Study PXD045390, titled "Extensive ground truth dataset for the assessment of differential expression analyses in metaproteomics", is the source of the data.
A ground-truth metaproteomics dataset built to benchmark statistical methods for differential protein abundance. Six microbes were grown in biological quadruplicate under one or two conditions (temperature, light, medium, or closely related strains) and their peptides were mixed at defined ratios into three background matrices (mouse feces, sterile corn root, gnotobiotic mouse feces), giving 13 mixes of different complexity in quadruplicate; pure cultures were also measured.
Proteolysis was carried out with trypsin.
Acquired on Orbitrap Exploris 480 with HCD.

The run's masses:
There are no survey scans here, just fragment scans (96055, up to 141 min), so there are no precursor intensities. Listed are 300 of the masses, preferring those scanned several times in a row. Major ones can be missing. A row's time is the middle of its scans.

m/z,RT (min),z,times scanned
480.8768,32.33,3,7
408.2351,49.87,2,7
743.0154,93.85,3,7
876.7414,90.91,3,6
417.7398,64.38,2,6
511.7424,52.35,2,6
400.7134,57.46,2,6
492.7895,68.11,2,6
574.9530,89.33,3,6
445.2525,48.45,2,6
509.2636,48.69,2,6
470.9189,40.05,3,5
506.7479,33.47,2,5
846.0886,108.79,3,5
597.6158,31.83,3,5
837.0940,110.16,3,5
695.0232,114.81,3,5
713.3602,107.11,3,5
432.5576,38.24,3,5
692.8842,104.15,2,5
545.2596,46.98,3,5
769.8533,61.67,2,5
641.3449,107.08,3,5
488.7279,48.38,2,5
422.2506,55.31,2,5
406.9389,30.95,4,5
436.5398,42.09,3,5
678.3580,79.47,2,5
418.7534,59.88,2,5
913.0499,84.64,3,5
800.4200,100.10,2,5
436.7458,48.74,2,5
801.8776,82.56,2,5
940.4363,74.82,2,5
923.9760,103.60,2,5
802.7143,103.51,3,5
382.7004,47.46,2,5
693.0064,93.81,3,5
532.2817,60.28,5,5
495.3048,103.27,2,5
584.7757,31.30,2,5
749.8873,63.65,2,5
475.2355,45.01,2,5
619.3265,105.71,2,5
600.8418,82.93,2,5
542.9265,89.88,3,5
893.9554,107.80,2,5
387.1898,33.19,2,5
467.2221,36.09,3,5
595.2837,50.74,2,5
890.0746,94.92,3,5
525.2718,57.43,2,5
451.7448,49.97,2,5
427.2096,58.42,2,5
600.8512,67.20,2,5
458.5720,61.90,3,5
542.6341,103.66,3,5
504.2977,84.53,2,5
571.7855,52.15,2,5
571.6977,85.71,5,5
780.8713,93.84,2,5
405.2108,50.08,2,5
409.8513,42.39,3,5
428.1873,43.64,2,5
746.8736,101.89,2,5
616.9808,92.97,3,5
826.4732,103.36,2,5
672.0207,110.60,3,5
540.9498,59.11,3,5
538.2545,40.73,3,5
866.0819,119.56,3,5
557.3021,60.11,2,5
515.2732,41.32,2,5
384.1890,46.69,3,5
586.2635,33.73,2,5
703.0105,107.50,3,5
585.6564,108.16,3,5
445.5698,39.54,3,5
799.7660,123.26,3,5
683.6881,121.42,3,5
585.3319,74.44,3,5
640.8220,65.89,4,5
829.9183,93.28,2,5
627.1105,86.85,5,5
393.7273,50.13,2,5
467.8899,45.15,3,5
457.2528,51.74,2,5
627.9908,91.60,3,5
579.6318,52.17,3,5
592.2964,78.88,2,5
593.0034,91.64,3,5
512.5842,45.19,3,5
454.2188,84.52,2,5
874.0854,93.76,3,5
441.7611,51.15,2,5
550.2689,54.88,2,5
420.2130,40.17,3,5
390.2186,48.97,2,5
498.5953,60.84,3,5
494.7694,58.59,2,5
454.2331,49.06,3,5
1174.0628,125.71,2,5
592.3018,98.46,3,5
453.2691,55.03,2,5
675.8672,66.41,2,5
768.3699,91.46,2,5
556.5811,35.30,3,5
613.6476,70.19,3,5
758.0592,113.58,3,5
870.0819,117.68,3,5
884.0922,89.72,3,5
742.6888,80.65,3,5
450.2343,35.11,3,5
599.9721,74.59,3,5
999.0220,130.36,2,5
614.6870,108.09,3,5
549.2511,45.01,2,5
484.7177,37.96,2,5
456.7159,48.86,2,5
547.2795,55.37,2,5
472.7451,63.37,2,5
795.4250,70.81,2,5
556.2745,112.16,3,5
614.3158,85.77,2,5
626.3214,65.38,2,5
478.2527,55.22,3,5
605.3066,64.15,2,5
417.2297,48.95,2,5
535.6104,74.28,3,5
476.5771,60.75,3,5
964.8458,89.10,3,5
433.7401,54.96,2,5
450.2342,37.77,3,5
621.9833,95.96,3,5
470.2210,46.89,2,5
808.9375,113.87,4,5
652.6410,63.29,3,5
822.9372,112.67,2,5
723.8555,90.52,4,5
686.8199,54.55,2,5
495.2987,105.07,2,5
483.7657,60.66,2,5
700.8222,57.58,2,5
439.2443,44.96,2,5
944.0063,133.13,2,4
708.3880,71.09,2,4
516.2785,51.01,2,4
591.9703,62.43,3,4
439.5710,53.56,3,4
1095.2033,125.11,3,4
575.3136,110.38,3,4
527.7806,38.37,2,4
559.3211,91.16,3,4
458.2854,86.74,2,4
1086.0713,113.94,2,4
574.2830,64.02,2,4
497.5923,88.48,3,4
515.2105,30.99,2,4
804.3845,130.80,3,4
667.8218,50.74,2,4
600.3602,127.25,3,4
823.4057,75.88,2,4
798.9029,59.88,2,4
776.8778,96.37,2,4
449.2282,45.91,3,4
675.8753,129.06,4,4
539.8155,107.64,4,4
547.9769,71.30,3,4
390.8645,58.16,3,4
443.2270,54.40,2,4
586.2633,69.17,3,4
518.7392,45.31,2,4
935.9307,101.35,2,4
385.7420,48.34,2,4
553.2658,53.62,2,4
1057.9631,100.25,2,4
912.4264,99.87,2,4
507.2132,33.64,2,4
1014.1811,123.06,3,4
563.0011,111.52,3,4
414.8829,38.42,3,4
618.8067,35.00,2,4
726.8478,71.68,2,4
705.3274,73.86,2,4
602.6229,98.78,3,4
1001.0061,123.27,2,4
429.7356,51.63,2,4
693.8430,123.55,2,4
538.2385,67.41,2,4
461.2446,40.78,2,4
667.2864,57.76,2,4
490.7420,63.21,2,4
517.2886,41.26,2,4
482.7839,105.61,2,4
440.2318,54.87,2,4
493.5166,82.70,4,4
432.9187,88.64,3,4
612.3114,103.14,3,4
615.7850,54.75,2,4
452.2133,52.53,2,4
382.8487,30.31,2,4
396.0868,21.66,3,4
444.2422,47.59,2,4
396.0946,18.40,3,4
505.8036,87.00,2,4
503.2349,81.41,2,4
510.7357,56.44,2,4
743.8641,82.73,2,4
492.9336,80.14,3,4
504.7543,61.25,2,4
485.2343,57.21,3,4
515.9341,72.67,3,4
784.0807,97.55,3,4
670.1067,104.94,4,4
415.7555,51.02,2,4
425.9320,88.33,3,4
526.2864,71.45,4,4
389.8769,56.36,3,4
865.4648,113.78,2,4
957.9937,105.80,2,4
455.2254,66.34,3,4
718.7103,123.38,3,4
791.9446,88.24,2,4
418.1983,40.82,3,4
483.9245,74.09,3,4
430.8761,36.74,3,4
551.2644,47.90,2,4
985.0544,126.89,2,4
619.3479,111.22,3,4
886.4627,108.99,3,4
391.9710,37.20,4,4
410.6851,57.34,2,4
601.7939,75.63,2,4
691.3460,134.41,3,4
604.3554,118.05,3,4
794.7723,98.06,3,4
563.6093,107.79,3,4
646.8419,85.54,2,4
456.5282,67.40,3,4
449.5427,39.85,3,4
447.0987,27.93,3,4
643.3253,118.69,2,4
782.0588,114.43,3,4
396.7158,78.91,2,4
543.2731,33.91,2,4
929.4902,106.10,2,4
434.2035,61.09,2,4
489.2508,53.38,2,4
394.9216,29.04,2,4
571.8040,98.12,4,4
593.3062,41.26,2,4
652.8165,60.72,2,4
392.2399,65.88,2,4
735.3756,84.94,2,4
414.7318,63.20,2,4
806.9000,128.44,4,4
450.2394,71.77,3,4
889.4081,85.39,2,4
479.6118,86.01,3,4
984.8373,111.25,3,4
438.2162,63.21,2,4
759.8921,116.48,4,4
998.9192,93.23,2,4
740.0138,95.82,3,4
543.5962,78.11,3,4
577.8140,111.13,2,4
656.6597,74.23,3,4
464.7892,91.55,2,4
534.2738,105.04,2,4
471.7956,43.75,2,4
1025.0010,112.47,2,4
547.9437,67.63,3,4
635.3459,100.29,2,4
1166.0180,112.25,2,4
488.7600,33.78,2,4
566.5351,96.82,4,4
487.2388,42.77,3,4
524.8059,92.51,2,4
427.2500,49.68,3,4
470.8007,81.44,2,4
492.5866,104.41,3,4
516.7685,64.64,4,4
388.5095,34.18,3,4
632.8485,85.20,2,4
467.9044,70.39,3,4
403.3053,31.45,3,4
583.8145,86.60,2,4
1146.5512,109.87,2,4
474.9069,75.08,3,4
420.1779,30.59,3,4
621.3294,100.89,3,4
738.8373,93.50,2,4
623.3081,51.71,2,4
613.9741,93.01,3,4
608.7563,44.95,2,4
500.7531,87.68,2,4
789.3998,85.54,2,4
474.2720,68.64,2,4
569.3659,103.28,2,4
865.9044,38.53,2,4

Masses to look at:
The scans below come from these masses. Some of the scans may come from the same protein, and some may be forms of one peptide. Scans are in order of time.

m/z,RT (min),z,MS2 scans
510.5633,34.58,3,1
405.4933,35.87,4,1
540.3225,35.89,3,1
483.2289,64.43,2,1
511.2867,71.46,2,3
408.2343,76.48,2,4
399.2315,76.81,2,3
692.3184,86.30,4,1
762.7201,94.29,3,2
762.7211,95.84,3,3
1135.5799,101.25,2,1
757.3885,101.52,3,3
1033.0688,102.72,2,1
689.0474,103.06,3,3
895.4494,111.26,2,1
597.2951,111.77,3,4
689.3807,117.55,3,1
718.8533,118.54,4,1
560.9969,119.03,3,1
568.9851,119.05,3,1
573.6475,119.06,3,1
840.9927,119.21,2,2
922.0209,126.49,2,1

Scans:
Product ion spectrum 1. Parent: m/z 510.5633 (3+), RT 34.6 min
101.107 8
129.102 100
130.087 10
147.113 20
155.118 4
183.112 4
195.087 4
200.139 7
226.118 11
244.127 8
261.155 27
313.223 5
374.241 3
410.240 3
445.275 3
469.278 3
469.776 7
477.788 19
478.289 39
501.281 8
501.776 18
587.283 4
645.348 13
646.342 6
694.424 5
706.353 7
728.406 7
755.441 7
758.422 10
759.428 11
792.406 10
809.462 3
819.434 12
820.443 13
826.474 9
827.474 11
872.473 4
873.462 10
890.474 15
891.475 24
Peaks accounted for: no assignments
Best hit: none found
Several fragments fit a peptide of similar m/z: KALNM[Oxidation]AINK (2+), giving y1 147.11, b2 200.14, y2 261.16, b3 313.22, y3 374.24, y4 445.28, y6 706.35, b7 758.42, y7 819.43, y8 890.47

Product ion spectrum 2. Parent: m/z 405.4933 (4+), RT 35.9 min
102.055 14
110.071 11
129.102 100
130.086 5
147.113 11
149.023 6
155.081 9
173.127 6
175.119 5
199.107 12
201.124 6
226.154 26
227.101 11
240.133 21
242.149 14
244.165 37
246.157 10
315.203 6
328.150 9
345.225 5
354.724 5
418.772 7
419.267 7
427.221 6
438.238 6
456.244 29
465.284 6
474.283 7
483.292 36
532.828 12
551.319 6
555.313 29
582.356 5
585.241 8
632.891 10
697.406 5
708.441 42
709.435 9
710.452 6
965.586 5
Peaks accounted for: [(129.10, "y1-H2O"), (708.44, "y7"), (244.17, "y2"), (483.29, "y5"), (456.24, "b4"), (555.31, "b5"), (226.15, "b2"), (240.13, "PAA internal"), (102.06, "imm. E"), (242.15, "y5²⁺"), (199.11, "PE-CO internal"), (532.83, "y10²⁺"), (227.10, "PE internal"), (147.11, "y1"), (632.89, "y12²⁺"), (328.15, "PET internal"), (418.77, "y8²⁺"), (474.28, "y9-H2O²⁺"), (315.20, "y3"), (427.22, "PETV internal"), (465.28, "PKPAA internal"), (173.13, "TV-CO internal"), (201.12, "TV internal"), (438.24, "b4-H2O"), (582.36, "y11²⁺"), (130.09, "y1-NH3"), (965.59, "y9"), (354.72, "y7²⁺"), (697.41, "y13²⁺")]
Best hit: KPETVVEKPKPAAPK (confidence 99%)
Source protein: Outer membrane protein (pRL110591, Q1M5E5, Rhizobium johnstonii)

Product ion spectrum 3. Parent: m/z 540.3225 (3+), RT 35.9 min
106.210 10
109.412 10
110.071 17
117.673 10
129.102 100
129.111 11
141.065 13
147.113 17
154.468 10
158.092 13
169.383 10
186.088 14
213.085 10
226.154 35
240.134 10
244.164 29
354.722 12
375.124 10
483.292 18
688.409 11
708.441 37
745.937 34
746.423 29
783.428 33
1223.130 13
The same neutral mass as scan 2, in a different charge state and at about the same time. The peaks in common include scan 2's b2, y1, y2, y5, y7 and y7²⁺.
Peaks accounted for: [(129.10, "y1-H2O"), (708.44, "y7"), (226.15, "b2"), (745.94, "y14²⁺"), (783.43, "b7"), (244.16, "y2"), (483.29, "y5"), (147.11, "y1"), (354.72, "y7²⁺"), (688.41, "b13²⁺"), (240.13, "PAA internal")]
Best hit: KPETVVEKPKPAAPK (confidence 99%)
Source protein: Outer membrane protein (pRL110591, Q1M5E5, Rhizobium johnstonii)

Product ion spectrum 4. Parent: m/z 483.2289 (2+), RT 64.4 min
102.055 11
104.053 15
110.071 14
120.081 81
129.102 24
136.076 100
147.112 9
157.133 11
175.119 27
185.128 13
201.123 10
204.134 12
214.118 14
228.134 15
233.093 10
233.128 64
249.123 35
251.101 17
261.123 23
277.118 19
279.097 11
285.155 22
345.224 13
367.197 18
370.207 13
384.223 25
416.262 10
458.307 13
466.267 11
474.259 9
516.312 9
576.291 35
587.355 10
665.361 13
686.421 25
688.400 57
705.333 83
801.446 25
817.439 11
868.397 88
Peaks accounted for: [(136.08, "imm. Y"), (705.33, "y5"), (233.13, "a2"), (576.29, "y4"), (175.12, "y1"), (261.12, "b2"), (102.06, "imm. E"), (416.26, "y3")]
Best hit: YPEC[Carbamidomethyl]LQR (confidence 55%)
Source protein: PD-(D/E)XK nuclease family protein (KQP59_01290, A0AA46UCN2, Bacteroides thetaiotaomicron), if the peptide is right
Likely also present: FETEIAVR (2+), giving b2 277.12, y3 345.22, y4 458.31, y6 688.40, y7 817.44

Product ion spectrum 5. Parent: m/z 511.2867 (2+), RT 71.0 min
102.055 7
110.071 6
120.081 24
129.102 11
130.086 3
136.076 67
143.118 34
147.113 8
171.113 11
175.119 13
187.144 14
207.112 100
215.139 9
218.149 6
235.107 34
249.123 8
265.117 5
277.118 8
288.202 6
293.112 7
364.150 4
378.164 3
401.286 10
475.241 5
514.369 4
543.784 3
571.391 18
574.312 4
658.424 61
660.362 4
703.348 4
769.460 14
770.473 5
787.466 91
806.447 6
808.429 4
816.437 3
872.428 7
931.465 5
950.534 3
Peaks accounted for: [(207.11, "a2"), (787.47, "y7"), (136.08, "imm. Y"), (658.42, "y6"), (143.12, "GL-CO internal"), (235.11, "b2"), (571.39, "y5"), (769.46, "y7-H2O"), (175.12, "y1"), (171.11, "GL internal"), (401.29, "y3"), (293.11, "YE internal"), (102.06, "imm. E"), (288.20, "y2"), (265.12, "YE-CO internal"), (514.37, "y4"), (364.15, "b3"), (950.53, "y8")]
Best hit: AYESGLLIR (confidence 99%)
Source protein: Omega-amino acid--pyruvate aminotransferase (opaB, Q1MDF1, Rhizobium johnstonii)
Likely also present: IEDDKDLEVWNR (3+), giving y3 475.24, y4 574.31, y5 703.35, y6 816.44, y7 931.47

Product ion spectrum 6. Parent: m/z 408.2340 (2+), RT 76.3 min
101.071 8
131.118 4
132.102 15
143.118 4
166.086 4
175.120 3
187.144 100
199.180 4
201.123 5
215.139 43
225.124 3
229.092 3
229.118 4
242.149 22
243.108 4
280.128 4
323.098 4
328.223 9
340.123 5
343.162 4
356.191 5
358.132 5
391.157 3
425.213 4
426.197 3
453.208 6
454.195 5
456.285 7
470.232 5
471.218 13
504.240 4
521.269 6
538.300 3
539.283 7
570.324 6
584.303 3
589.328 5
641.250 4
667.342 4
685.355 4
Peaks accounted for: [(187.14, "a2"), (215.14, "b2"), (242.15, "LQ internal"), (132.10, "y1"), (471.22, "y4-NH3"), (328.22, "b3"), (101.07, "imm. Q"), (456.29, "b4"), (570.32, "b5"), (470.23, "y4-H2O"), (356.19, "LQN internal"), (229.12, "y2-NH3"), (243.11, "QN internal"), (343.16, "y3-NH3"), (667.34, "b6-NH3"), (584.30, "y5-NH3"), (229.09, "NN internal")]
Best hit: TILQNNI (confidence 99%)
Source protein: Omega-amino acid--pyruvate aminotransferase (opaB, Q1MDF1, Rhizobium johnstonii)

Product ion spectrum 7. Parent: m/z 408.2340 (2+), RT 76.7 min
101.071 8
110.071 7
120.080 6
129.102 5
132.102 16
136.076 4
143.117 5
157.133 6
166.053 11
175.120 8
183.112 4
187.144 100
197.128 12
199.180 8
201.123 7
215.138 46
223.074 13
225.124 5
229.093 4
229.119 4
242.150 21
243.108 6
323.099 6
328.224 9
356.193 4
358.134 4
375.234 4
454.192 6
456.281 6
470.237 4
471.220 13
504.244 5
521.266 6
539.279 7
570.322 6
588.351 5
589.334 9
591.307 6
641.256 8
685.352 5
The same precursor as scan 6 and at about the same time. The peaks in common include that scan's b2, b3, b4, b5 and y1.
Peaks accounted for: [(187.14, "a2"), (215.14, "b2"), (242.15, "LQ internal"), (132.10, "y1"), (471.22, "y4-NH3"), (197.13, "b2-H2O"), (328.22, "b3"), (101.07, "imm. Q"), (570.32, "b5"), (456.28, "b4"), (243.11, "QN internal"), (229.09, "NN internal"), (470.24, "y4-H2O"), (356.19, "LQN internal"), (229.12, "y2-NH3")]
Best hit: TILQNNI (confidence 99%)
Source protein: Omega-amino acid--pyruvate aminotransferase (opaB, Q1MDF1, Rhizobium johnstonii)

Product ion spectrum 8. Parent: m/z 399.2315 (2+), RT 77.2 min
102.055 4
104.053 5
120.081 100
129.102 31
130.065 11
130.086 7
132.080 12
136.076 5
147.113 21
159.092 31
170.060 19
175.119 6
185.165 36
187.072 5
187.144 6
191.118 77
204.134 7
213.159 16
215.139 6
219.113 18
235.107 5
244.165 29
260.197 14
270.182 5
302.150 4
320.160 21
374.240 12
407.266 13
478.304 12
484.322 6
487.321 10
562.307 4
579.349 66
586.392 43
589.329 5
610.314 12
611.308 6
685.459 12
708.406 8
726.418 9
Peaks accounted for: [(120.08, "imm. F"), (191.12, "a2"), (579.35, "y5"), (129.10, "y1-H2O"), (147.11, "y1"), (320.16, "b3"), (219.11, "b2"), (260.20, "y2"), (407.27, "y3"), (478.30, "y4"), (726.42, "y6"), (708.41, "y6-H2O"), (130.09, "y1-NH3"), (302.15, "b3-H2O")]
Best hit: AFTAFLK (confidence 99%)
Source protein: Omega-amino acid--pyruvate aminotransferase (opaB, Q1MDF1, Rhizobium johnstonii)
Likely also present: IVVIGLGK (2+), giving y2 204.13, b2 213.16, y4 374.24, y5 487.32, y6 586.39, y7 685.46

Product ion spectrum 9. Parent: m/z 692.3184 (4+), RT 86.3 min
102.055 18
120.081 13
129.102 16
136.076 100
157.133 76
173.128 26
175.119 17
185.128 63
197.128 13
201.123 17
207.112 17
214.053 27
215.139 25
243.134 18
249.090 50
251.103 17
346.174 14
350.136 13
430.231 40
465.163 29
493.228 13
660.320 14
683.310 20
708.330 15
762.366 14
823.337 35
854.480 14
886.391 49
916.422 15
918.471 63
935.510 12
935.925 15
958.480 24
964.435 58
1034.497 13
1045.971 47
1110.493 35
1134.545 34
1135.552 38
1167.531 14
Peaks accounted for: no assignments
Best hit: unassigned

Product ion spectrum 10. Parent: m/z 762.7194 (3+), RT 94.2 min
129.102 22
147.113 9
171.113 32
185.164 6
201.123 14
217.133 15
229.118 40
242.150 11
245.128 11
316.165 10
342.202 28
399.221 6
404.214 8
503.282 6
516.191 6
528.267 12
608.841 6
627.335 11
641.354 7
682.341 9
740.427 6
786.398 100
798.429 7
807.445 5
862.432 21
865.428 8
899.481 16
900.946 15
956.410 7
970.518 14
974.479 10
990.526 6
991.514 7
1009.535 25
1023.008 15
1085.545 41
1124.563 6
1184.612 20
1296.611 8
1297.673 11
Peaks accounted for: [(171.11, "b2"), (129.10, "y1-H2O"), (862.43, "y8"), (1023.01, "y18²⁺"), (900.95, "y16²⁺"), (201.12, "y2-NH3"), (242.15, "b3"), (974.48, "y17²⁺"), (316.17, "APF internal"), (147.11, "y1"), (682.34, "y18³⁺"), (865.43, "y15²⁺"), (990.53, "y9")]
Best hit: LGAPFAAQYYDVKPDM[Oxidation]ITAAK (confidence 90%)
Source protein: Omega-amino acid--pyruvate aminotransferase (opaB, Q1MDF1, Rhizobium johnstonii)

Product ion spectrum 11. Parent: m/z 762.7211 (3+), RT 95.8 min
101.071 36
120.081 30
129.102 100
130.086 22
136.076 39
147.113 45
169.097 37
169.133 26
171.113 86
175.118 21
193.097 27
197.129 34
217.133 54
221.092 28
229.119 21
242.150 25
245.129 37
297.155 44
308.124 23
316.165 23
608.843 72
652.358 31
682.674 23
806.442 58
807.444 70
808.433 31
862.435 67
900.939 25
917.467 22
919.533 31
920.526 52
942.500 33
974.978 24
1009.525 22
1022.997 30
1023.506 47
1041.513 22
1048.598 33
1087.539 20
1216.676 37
The same precursor as scan 10, but 2 min later. Recurring here: that scan's b2, b3, y1, y8, y16²⁺ and y18²⁺.
Peaks accounted for: [(129.10, "y1-H2O"), (171.11, "b2"), (862.44, "y8"), (1023.51, "y18²⁺ 13C"), (147.11, "y1"), (136.08, "imm. Y"), (101.07, "imm. Q"), (120.08, "imm. F"), (1023.00, "y18²⁺"), (242.15, "b3"), (900.94, "y16²⁺"), (316.17, "APF internal"), (130.09, "y1-NH3")]
Best hit: LGAPFAAQYYDVKPDM[Oxidation]ITAAK (confidence 90%)
Source protein: Omega-amino acid--pyruvate aminotransferase (opaB, Q1MDF1, Rhizobium johnstonii)

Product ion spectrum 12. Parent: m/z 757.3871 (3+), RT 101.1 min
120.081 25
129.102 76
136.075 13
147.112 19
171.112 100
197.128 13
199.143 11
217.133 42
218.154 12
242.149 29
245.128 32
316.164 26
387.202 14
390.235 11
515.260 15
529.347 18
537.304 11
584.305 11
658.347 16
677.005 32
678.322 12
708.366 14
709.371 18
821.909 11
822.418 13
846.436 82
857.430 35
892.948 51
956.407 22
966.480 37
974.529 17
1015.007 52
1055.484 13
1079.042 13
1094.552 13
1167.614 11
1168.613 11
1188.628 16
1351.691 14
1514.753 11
Relative to scan 10, this peptide measures about 16.00 Da lighter. Shared peaks include that scan's b2, b3 and y1. Moved by the same mass, divided by the ion's charge: that scan's y8 to 846.44, y9 to 974.53, y15²⁺ to 857.43, y16²⁺ to 892.95, y17²⁺ to 966.48.
Peaks accounted for: [(171.11, "b2"), (846.44, "y8"), (129.10, "y1-H2O"), (1015.01, "y18²⁺"), (892.95, "y16²⁺"), (217.13, "PF-CO internal"), (966.48, "y17²⁺"), (857.43, "y15²⁺"), (245.13, "PF internal"), (677.01, "y18³⁺"), (242.15, "b3"), (316.16, "APF internal"), (120.08, "imm. F"), (147.11, "y1"), (974.53, "y9"), (1188.63, "y11"), (515.26, "PFAAQ internal"), (1351.69, "y12"), (387.20, "APFA internal"), (1079.04, "y20²⁺"), (136.08, "imm. Y"), (678.32, "PFAAQY internal"), (537.30, "y10²⁺"), (390.24, "y4"), (821.91, "y14²⁺"), (1514.75, "y13")]
Best hit: LGAPFAAQYYDVKPDMITAAK (confidence 99%)
Source protein: Omega-amino acid--pyruvate aminotransferase (opaB, Q1MDF1, Rhizobium johnstonii)

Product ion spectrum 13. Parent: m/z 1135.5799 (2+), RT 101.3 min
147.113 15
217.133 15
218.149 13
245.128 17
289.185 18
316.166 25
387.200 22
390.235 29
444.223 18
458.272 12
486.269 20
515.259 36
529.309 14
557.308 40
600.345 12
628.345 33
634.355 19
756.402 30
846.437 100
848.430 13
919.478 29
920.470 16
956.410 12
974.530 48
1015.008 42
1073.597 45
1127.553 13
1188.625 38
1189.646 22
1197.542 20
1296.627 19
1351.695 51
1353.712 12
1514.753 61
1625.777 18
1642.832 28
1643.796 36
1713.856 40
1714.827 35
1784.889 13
The same neutral mass as scan 12, at another charge and at about the same time. The peaks in common include that scan's y1, y4, y8, y9, y11, y12, y13 and y18²⁺.
Peaks accounted for: [(846.44, "y8"), (1514.75, "y13"), (1351.70, "y12"), (974.53, "y9"), (1073.60, "y10"), (1015.01, "y18²⁺"), (557.31, "b6"), (1713.86, "y15"), (1188.63, "y11"), (515.26, "PFAAQ internal"), (628.35, "b7"), (756.40, "b8"), (390.24, "y4"), (919.48, "b9"), (1642.83, "y14"), (316.17, "APF internal"), (387.20, "APFA internal"), (1197.54, "b11"), (486.27, "b5"), (634.36, "y6"), (1296.63, "b12"), (289.19, "y3"), (1625.78, "y14-NH3"), (245.13, "PF internal"), (147.11, "y1"), (217.13, "PF-CO internal"), (529.31, "a6"), (1784.89, "y16"), (218.15, "y2"), (848.43, "y15-H2O²⁺"), (600.35, "a7"), (458.27, "a5")]
Best hit: LGAPFAAQYYDVKPDMITAAK (confidence 99%)
Source protein: Omega-amino acid--pyruvate aminotransferase (opaB, Q1MDF1, Rhizobium johnstonii)

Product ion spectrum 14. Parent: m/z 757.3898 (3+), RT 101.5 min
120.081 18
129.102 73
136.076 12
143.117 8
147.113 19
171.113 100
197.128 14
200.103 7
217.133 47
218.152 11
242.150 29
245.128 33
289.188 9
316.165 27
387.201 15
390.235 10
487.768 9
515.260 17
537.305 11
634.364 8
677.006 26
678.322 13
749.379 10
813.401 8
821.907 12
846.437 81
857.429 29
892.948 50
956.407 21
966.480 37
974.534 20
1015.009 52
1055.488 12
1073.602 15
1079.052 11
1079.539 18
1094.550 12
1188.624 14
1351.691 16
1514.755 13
The same neutral mass as scan 13, in a different charge state and at about the same time. Recurring here: scan 13's y6, y8, y9, y10, y11, y12, y13 and y18²⁺.
Peaks accounted for: [(171.11, "b2"), (846.44, "y8"), (129.10, "y1-H2O"), (1015.01, "y18²⁺"), (892.95, "y16²⁺"), (217.13, "PF-CO internal"), (966.48, "y17²⁺"), (245.13, "PF internal"), (857.43, "y15²⁺"), (242.15, "b3"), (316.17, "APF internal"), (677.01, "y18³⁺"), (974.53, "y9"), (147.11, "y1"), (120.08, "imm. F"), (515.26, "PFAAQ internal"), (1351.69, "y12"), (387.20, "APFA internal"), (1073.60, "y10"), (1188.62, "y11"), (678.32, "PFAAQY internal"), (1514.76, "y13"), (136.08, "imm. Y"), (821.91, "y14²⁺"), (218.15, "y2"), (537.31, "y10²⁺"), (390.24, "y4"), (749.38, "y7"), (289.19, "y3"), (487.77, "y9²⁺"), (634.36, "y6"), (813.40, "y14-NH3²⁺"), (143.12, "a2"), (200.10, "AQ internal")]
Best hit: LGAPFAAQYYDVKPDMITAAK (confidence 99%)
Source protein: Omega-amino acid--pyruvate aminotransferase (opaB, Q1MDF1, Rhizobium johnstonii)

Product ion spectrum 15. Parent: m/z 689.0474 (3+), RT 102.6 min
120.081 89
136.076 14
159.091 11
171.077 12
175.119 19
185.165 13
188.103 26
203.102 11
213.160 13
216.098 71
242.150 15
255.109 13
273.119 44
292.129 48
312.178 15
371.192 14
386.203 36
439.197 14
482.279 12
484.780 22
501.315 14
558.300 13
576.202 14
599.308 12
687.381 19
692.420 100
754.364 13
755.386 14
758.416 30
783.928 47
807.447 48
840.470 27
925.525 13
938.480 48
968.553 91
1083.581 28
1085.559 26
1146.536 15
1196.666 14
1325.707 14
Peaks accounted for: [(968.55, "y9"), (216.10, "b2"), (783.93, "y15²⁺"), (273.12, "b3"), (386.20, "b4"), (758.42, "y7"), (1083.58, "y10"), (840.47, "y16²⁺"), (188.10, "a2"), (484.78, "y9²⁺"), (175.12, "y1"), (687.38, "y6"), (242.15, "IGA internal"), (501.32, "y4"), (371.19, "GAIE internal"), (1196.67, "y11"), (1325.71, "y12"), (925.53, "y18²⁺"), (255.11, "b3-H2O")]
Best hit: NTGLIGAIELDPIAGEPTKR (confidence 99%)
Source protein: Omega-amino acid--pyruvate aminotransferase (opaB, Q1MDF1, Rhizobium johnstonii)

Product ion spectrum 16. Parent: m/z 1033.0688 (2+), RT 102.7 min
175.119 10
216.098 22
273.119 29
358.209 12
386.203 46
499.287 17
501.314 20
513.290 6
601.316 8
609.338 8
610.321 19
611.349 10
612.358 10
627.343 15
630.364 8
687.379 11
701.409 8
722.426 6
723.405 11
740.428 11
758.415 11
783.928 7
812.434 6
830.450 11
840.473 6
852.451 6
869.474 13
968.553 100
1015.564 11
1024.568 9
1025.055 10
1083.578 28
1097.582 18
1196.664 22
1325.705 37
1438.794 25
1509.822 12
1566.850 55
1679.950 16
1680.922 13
Same neutral mass as scan 15, in a different charge state and at about the same time. Shared peaks include that scan's y6, y7, y9, y10, y11, y12, y15²⁺ and y16²⁺.
Peaks accounted for: [(968.55, "y9"), (1566.85, "y15"), (386.20, "b4"), (1325.71, "y12"), (273.12, "b3"), (1083.58, "y10"), (1438.79, "y13"), (1196.66, "y11"), (216.10, "b2"), (501.31, "y4"), (610.32, "b7-NH3"), (1097.58, "b11"), (499.29, "b5"), (627.34, "b7"), (869.47, "b9"), (358.21, "a4"), (1509.82, "y14"), (687.38, "y6"), (723.41, "b8-NH3"), (758.42, "y7"), (740.43, "b8"), (175.12, "y1"), (609.34, "b7-H2O"), (783.93, "y15²⁺"), (840.47, "y16²⁺"), (852.45, "b9-NH3"), (722.43, "b8-H2O")]
Best hit: NTGLIGAIELDPIAGEPTKR (confidence 99%)
Source protein: Omega-amino acid--pyruvate aminotransferase (opaB, Q1MDF1, Rhizobium johnstonii)

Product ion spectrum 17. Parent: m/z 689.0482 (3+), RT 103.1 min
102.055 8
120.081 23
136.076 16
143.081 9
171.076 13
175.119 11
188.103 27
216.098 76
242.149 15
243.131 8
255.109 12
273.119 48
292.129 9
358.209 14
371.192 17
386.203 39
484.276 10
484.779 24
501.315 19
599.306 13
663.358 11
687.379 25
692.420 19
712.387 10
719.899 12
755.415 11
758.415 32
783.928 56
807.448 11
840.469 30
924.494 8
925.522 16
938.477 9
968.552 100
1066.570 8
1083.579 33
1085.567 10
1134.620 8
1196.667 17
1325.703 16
The same neutral mass as scan 16, in a different charge state and at about the same time. The peaks in common include scan 16's y6, y7, y9, y10, y11, y12, y15²⁺ and y16²⁺.
Peaks accounted for: [(968.55, "y9"), (216.10, "b2"), (783.93, "y15²⁺"), (273.12, "b3"), (386.20, "b4"), (1083.58, "y10"), (758.42, "y7"), (840.47, "y16²⁺"), (188.10, "a2"), (687.38, "y6"), (484.78, "y9²⁺"), (501.32, "y4"), (1196.67, "y11"), (371.19, "GAIE internal"), (1325.70, "y12"), (925.52, "y18²⁺"), (242.15, "IGA internal"), (358.21, "a4"), (255.11, "b3-H2O"), (719.90, "y13²⁺"), (175.12, "y1"), (663.36, "y12²⁺"), (755.42, "y14²⁺"), (243.13, "IE internal"), (102.06, "imm. E")]
Best hit: NTGLIGAIELDPIAGEPTKR (confidence 99%)
Source protein: Omega-amino acid--pyruvate aminotransferase (opaB, Q1MDF1, Rhizobium johnstonii)

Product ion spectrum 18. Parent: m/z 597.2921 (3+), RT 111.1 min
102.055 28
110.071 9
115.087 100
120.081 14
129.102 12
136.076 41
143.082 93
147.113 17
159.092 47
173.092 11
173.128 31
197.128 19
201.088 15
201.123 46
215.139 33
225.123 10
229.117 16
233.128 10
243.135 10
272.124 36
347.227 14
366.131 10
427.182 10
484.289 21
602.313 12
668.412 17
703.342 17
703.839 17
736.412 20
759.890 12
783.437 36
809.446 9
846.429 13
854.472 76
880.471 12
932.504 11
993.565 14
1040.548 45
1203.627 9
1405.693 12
Peaks accounted for: [(115.09, "a2"), (143.08, "b2"), (854.47, "y8"), (159.09, "imm. W"), (201.12, "LS internal"), (1040.55, "y9"), (136.08, "imm. Y"), (272.12, "b3"), (783.44, "y7"), (215.14, "EL-CO internal"), (173.13, "LS-CO internal"), (102.06, "imm. E"), (484.29, "y4"), (703.84, "y12²⁺ 13C"), (703.34, "y12²⁺"), (668.41, "y6"), (147.11, "y1"), (201.09, "AE internal"), (347.23, "y3"), (129.10, "y1-H2O"), (759.89, "y13²⁺"), (602.31, "y10²⁺"), (1405.69, "y12"), (173.09, "AE-CO internal"), (243.14, "EL internal"), (366.13, "SDY internal"), (225.12, "EL-H2O internal"), (1203.63, "y10"), (110.07, "imm. H")]
Best hit: AAELSDYWADALHSLK (confidence 90%)
Source protein: Omega-amino acid--pyruvate aminotransferase (opaB, Q1MDF1, Rhizobium johnstonii)

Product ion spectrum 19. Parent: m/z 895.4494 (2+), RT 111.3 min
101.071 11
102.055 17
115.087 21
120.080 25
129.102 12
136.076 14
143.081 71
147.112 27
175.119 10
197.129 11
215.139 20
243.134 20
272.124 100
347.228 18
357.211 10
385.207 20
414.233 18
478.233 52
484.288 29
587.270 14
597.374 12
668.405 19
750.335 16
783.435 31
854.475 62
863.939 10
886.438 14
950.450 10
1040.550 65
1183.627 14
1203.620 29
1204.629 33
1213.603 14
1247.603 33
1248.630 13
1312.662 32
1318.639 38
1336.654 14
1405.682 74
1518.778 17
Same neutral mass as scan 18, in a different charge state and at about the same time. Recurring here: that scan's y3, y4, y6, y7, y8, y9, y10 and y12.
Peaks accounted for: [(272.12, "b3"), (1405.68, "y12"), (143.08, "b2"), (1040.55, "y9"), (854.48, "y8"), (1318.64, "y11"), (1204.63, "y10 13C"), (783.44, "y7"), (484.29, "y4"), (1203.62, "y10"), (147.11, "y1"), (115.09, "a2"), (385.21, "b4"), (243.13, "EL internal"), (215.14, "EL-CO internal"), (668.41, "y6"), (347.23, "y3"), (102.06, "imm. E"), (1518.78, "y13"), (750.34, "b7"), (136.08, "imm. Y"), (886.44, "precursor-H2O²⁺"), (587.27, "b6"), (129.10, "y1-H2O"), (597.37, "y5"), (357.21, "a4")]
Best hit: AAELSDYWADALHSLK (confidence 90%)
Source protein: Omega-amino acid--pyruvate aminotransferase (opaB, Q1MDF1, Rhizobium johnstonii)

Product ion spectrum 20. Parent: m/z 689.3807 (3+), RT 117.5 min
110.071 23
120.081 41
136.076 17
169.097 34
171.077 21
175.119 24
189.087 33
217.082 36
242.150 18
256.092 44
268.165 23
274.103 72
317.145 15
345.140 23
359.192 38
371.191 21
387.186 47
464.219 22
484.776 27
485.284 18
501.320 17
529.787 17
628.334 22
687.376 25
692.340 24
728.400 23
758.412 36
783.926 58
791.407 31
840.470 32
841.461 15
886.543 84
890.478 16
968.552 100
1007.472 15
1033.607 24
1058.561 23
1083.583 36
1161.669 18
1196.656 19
Relative to scan 16, this peptide measures about 1.00 Da heavier. Recurring here: scan 16's y4, y6, y7, y9, y10, y11, y15²⁺ and y16²⁺. Shifted by that mass: scan 16's b7 to 628.33.
Peaks accounted for: [(968.55, "y9"), (274.10, "b3"), (783.93, "y15²⁺"), (387.19, "b4"), (256.09, "b3-H2O"), (359.19, "a4"), (217.08, "b2"), (1083.58, "y10"), (758.41, "y7"), (189.09, "a2"), (840.47, "y16²⁺"), (484.78, "y9²⁺"), (687.38, "y6"), (175.12, "y1"), (628.33, "b7"), (371.19, "GAIE internal"), (1196.66, "y11"), (242.15, "IGA internal"), (501.32, "y4")]
Best hit: N[Deamidated]TGLIGAIELDPIAGEPTKR (confidence 98%)
Source protein: Omega-amino acid--pyruvate aminotransferase (opaB, Q1MDF1, Rhizobium johnstonii)

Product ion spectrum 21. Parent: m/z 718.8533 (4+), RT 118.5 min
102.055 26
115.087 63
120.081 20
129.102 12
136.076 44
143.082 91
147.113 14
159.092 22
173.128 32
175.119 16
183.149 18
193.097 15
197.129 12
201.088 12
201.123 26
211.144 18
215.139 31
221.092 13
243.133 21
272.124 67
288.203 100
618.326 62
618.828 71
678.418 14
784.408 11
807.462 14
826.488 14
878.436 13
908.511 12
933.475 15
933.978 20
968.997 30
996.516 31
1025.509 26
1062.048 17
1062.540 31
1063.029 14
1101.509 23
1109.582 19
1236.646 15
Peaks accounted for: [(288.20, "y2"), (143.08, "b2"), (272.12, "b3"), (115.09, "a2"), (136.08, "imm. Y"), (173.13, "LS-CO internal"), (215.14, "EL-CO internal"), (969.00, "y17²⁺"), (102.06, "imm. E"), (201.12, "LS internal"), (159.09, "imm. W"), (243.13, "EL internal"), (933.98, "y16²⁺ 13C"), (1062.05, "y18²⁺"), (175.12, "y1"), (933.48, "y16²⁺"), (201.09, "AE internal")]
Best hit: AAELSDYWADALHSLKDC[Carbamidomethyl]PNVIDIR (confidence 90%)
Source protein: Omega-amino acid--pyruvate aminotransferase (opaB, Q1MDF1, Rhizobium johnstonii)
Likely also present: GYLEELEGGVSNTETFVAIK (3+), giving y1 147.11, b2 221.09, y6 678.42, y7 807.46, y8 908.51, y10 1109.58

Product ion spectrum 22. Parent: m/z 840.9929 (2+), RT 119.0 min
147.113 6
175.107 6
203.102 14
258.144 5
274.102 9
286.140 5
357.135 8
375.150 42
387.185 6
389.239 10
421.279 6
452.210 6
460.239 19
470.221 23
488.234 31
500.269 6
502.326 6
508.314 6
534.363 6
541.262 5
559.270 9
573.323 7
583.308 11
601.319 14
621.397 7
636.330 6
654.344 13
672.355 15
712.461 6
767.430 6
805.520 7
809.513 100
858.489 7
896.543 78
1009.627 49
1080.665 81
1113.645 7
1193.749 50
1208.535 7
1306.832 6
Peaks accounted for: [(809.51, "y7"), (1080.67, "y10"), (896.54, "y8"), (1193.75, "y11"), (1009.63, "y9"), (375.15, "b4"), (488.23, "b5"), (470.22, "b5-H2O"), (460.24, "a5"), (672.36, "b7"), (601.32, "b6"), (203.10, "b2"), (654.34, "b7-H2O"), (583.31, "b6-H2O"), (389.24, "y3"), (274.10, "TGD internal"), (573.32, "a6"), (712.46, "y6"), (534.36, "PPLII internal"), (421.28, "PPLI internal"), (1306.83, "y12"), (175.11, "a2"), (502.33, "y4"), (387.19, "TGDI internal"), (767.43, "b8-H2O"), (147.11, "y1"), (286.14, "GDI internal"), (258.14, "y2-H2O")]
Best hit: TTGDIIALSPPLIIEK (confidence 99%)
Source protein: Omega-amino acid--pyruvate aminotransferase (opaB, Q1MDF1, Rhizobium johnstonii)

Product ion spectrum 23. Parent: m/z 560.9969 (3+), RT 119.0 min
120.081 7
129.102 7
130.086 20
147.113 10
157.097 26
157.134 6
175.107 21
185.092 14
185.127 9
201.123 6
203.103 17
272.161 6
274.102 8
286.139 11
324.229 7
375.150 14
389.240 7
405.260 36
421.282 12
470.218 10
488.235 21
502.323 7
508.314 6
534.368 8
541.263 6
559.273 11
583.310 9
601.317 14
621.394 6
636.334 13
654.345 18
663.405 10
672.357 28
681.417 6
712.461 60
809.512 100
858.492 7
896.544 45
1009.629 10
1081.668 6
The same neutral mass as scan 22, at another charge and at about the same time. The peaks in common include scan 22's b7, y1, y3, y4, y6, y7, y8 and y9.
Peaks accounted for: [(809.51, "y7"), (712.46, "y6"), (896.54, "y8"), (405.26, "y7²⁺"), (672.36, "b7"), (488.24, "b5"), (175.11, "a2"), (130.09, "y1-NH3"), (654.35, "b7-H2O"), (203.10, "b2"), (601.32, "b6"), (375.15, "b4"), (185.09, "b2-H2O"), (421.28, "PPLI internal"), (286.14, "GDI internal"), (663.41, "PPLIIE internal"), (147.11, "y1"), (1009.63, "y9"), (583.31, "b6-H2O"), (185.13, "IA internal"), (534.37, "PPLII internal"), (274.10, "TGD internal"), (129.10, "y1-H2O"), (502.32, "y4"), (324.23, "PLI internal"), (389.24, "y3"), (201.12, "LS internal"), (157.13, "IA-CO internal"), (272.16, "ALS internal")]
Best hit: TTGDIIALSPPLIIEK (confidence 99%)
Source protein: Omega-amino acid--pyruvate aminotransferase (opaB, Q1MDF1, Rhizobium johnstonii)

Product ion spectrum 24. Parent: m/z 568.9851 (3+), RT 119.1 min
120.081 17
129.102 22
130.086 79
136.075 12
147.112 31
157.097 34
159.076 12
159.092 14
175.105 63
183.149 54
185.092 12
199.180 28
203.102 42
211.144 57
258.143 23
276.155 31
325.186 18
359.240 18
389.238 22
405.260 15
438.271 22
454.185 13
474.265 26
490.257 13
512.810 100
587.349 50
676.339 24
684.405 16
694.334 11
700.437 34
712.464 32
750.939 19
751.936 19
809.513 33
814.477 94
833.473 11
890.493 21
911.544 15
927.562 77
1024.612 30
Peaks accounted for: no assignments
Best hit: unidentified

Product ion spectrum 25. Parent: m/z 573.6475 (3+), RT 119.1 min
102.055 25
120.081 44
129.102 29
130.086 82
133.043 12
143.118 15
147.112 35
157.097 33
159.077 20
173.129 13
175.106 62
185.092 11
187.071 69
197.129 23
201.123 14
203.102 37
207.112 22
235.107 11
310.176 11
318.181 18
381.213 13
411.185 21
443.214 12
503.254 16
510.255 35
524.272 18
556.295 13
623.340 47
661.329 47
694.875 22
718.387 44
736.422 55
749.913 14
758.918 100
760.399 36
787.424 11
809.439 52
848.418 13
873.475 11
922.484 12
Peaks accounted for: no assignments
Best hit: unknown

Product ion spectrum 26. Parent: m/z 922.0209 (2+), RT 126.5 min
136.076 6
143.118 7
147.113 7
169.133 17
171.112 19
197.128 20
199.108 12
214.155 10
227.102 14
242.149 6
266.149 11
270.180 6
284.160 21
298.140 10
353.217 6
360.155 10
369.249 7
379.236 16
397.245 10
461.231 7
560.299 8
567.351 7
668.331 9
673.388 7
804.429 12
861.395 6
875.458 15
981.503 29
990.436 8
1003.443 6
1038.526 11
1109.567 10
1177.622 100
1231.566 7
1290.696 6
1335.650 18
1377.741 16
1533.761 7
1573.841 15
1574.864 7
Peaks accounted for: [(1177.62, "y10"), (981.50, "y8"), (284.16, "PVS internal"), (171.11, "b2"), (1377.74, "y12"), (1573.84, "y14"), (266.15, "PVS-H2O internal"), (397.25, "PVSI internal"), (147.11, "y1"), (143.12, "a2"), (1290.70, "y11"), (270.18, "b3")]
Best hit: GIVPVSIPVPITFDFNK (confidence 90%)
Source protein: Outer membrane protein (pRL110591, Q1M5E5, Rhizobium johnstonii)
Likely also present: QLPFDWSEVEPTPEAYAMLVDAQK (3+), giving b2 242.15, y4 461.23, y5 560.30, y6 673.39, y7 804.43, y8 875.46, b8 1003.44, y9 1038.53, y10 1109.57, b10 1231.57, y12 1335.65, y14 1533.76

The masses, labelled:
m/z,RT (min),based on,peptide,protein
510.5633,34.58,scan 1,unknown,-
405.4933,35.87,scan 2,KPETVVEKPKPAAPK,Outer membrane protein (Q1M5E5)
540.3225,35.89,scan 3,KPETVVEKPKPAAPK,Outer membrane protein (Q1M5E5)
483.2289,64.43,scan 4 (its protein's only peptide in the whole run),YPEC[Carbamidomethyl]LQR (uncertain),"PD-(D/E)XK nuclease family protein (A0AA46UCN2), if the peptide is right (rests on one peptide)"
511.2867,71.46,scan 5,AYESGLLIR,opaB
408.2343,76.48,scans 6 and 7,TILQNNI,opaB
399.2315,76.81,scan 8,AFTAFLK,opaB
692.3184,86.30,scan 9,unknown,-
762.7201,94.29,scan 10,LGAPFAAQYYDVKPDM[Oxidation]ITAAK,opaB
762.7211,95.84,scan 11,LGAPFAAQYYDVKPDM[Oxidation]ITAAK,opaB
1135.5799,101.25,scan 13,LGAPFAAQYYDVKPDMITAAK,opaB
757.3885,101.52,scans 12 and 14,LGAPFAAQYYDVKPDMITAAK,opaB
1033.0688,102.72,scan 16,NTGLIGAIELDPIAGEPTKR,opaB
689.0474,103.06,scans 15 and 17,NTGLIGAIELDPIAGEPTKR,opaB
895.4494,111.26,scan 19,AAELSDYWADALHSLK,opaB
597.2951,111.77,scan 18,AAELSDYWADALHSLK,opaB
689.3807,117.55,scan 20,N[Deamidated]TGLIGAIELDPIAGEPTKR,opaB
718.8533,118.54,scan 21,AAELSDYWADALHSLKDC[Carbamidomethyl]PNVIDIR,opaB
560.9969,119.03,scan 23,TTGDIIALSPPLIIEK,opaB
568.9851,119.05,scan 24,unknown,-
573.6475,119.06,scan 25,unknown,-
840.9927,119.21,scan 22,TTGDIIALSPPLIIEK,opaB
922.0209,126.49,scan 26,GIVPVSIPVPITFDFNK,Outer membrane protein (Q1M5E5)

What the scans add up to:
- Scans 2, 3 and 26: 2 peptides of Outer membrane protein (pRL110591, Q1M5E5, Rhizobium johnstonii). These scans cover residues 227-241 and 532-548 of its 649 residues.
- Scans 5, 6, 7, 8, 10, 11, 12, 13, 14, 15, 16, 17, 18, 19, 20, 21, 22 and 23: 8 peptides of Omega-amino acid--pyruvate aminotransferase (opaB, Q1MDF1, Rhizobium johnstonii). These scans cover residues 279-299, 363-439 and 451-457 of its 457 residues.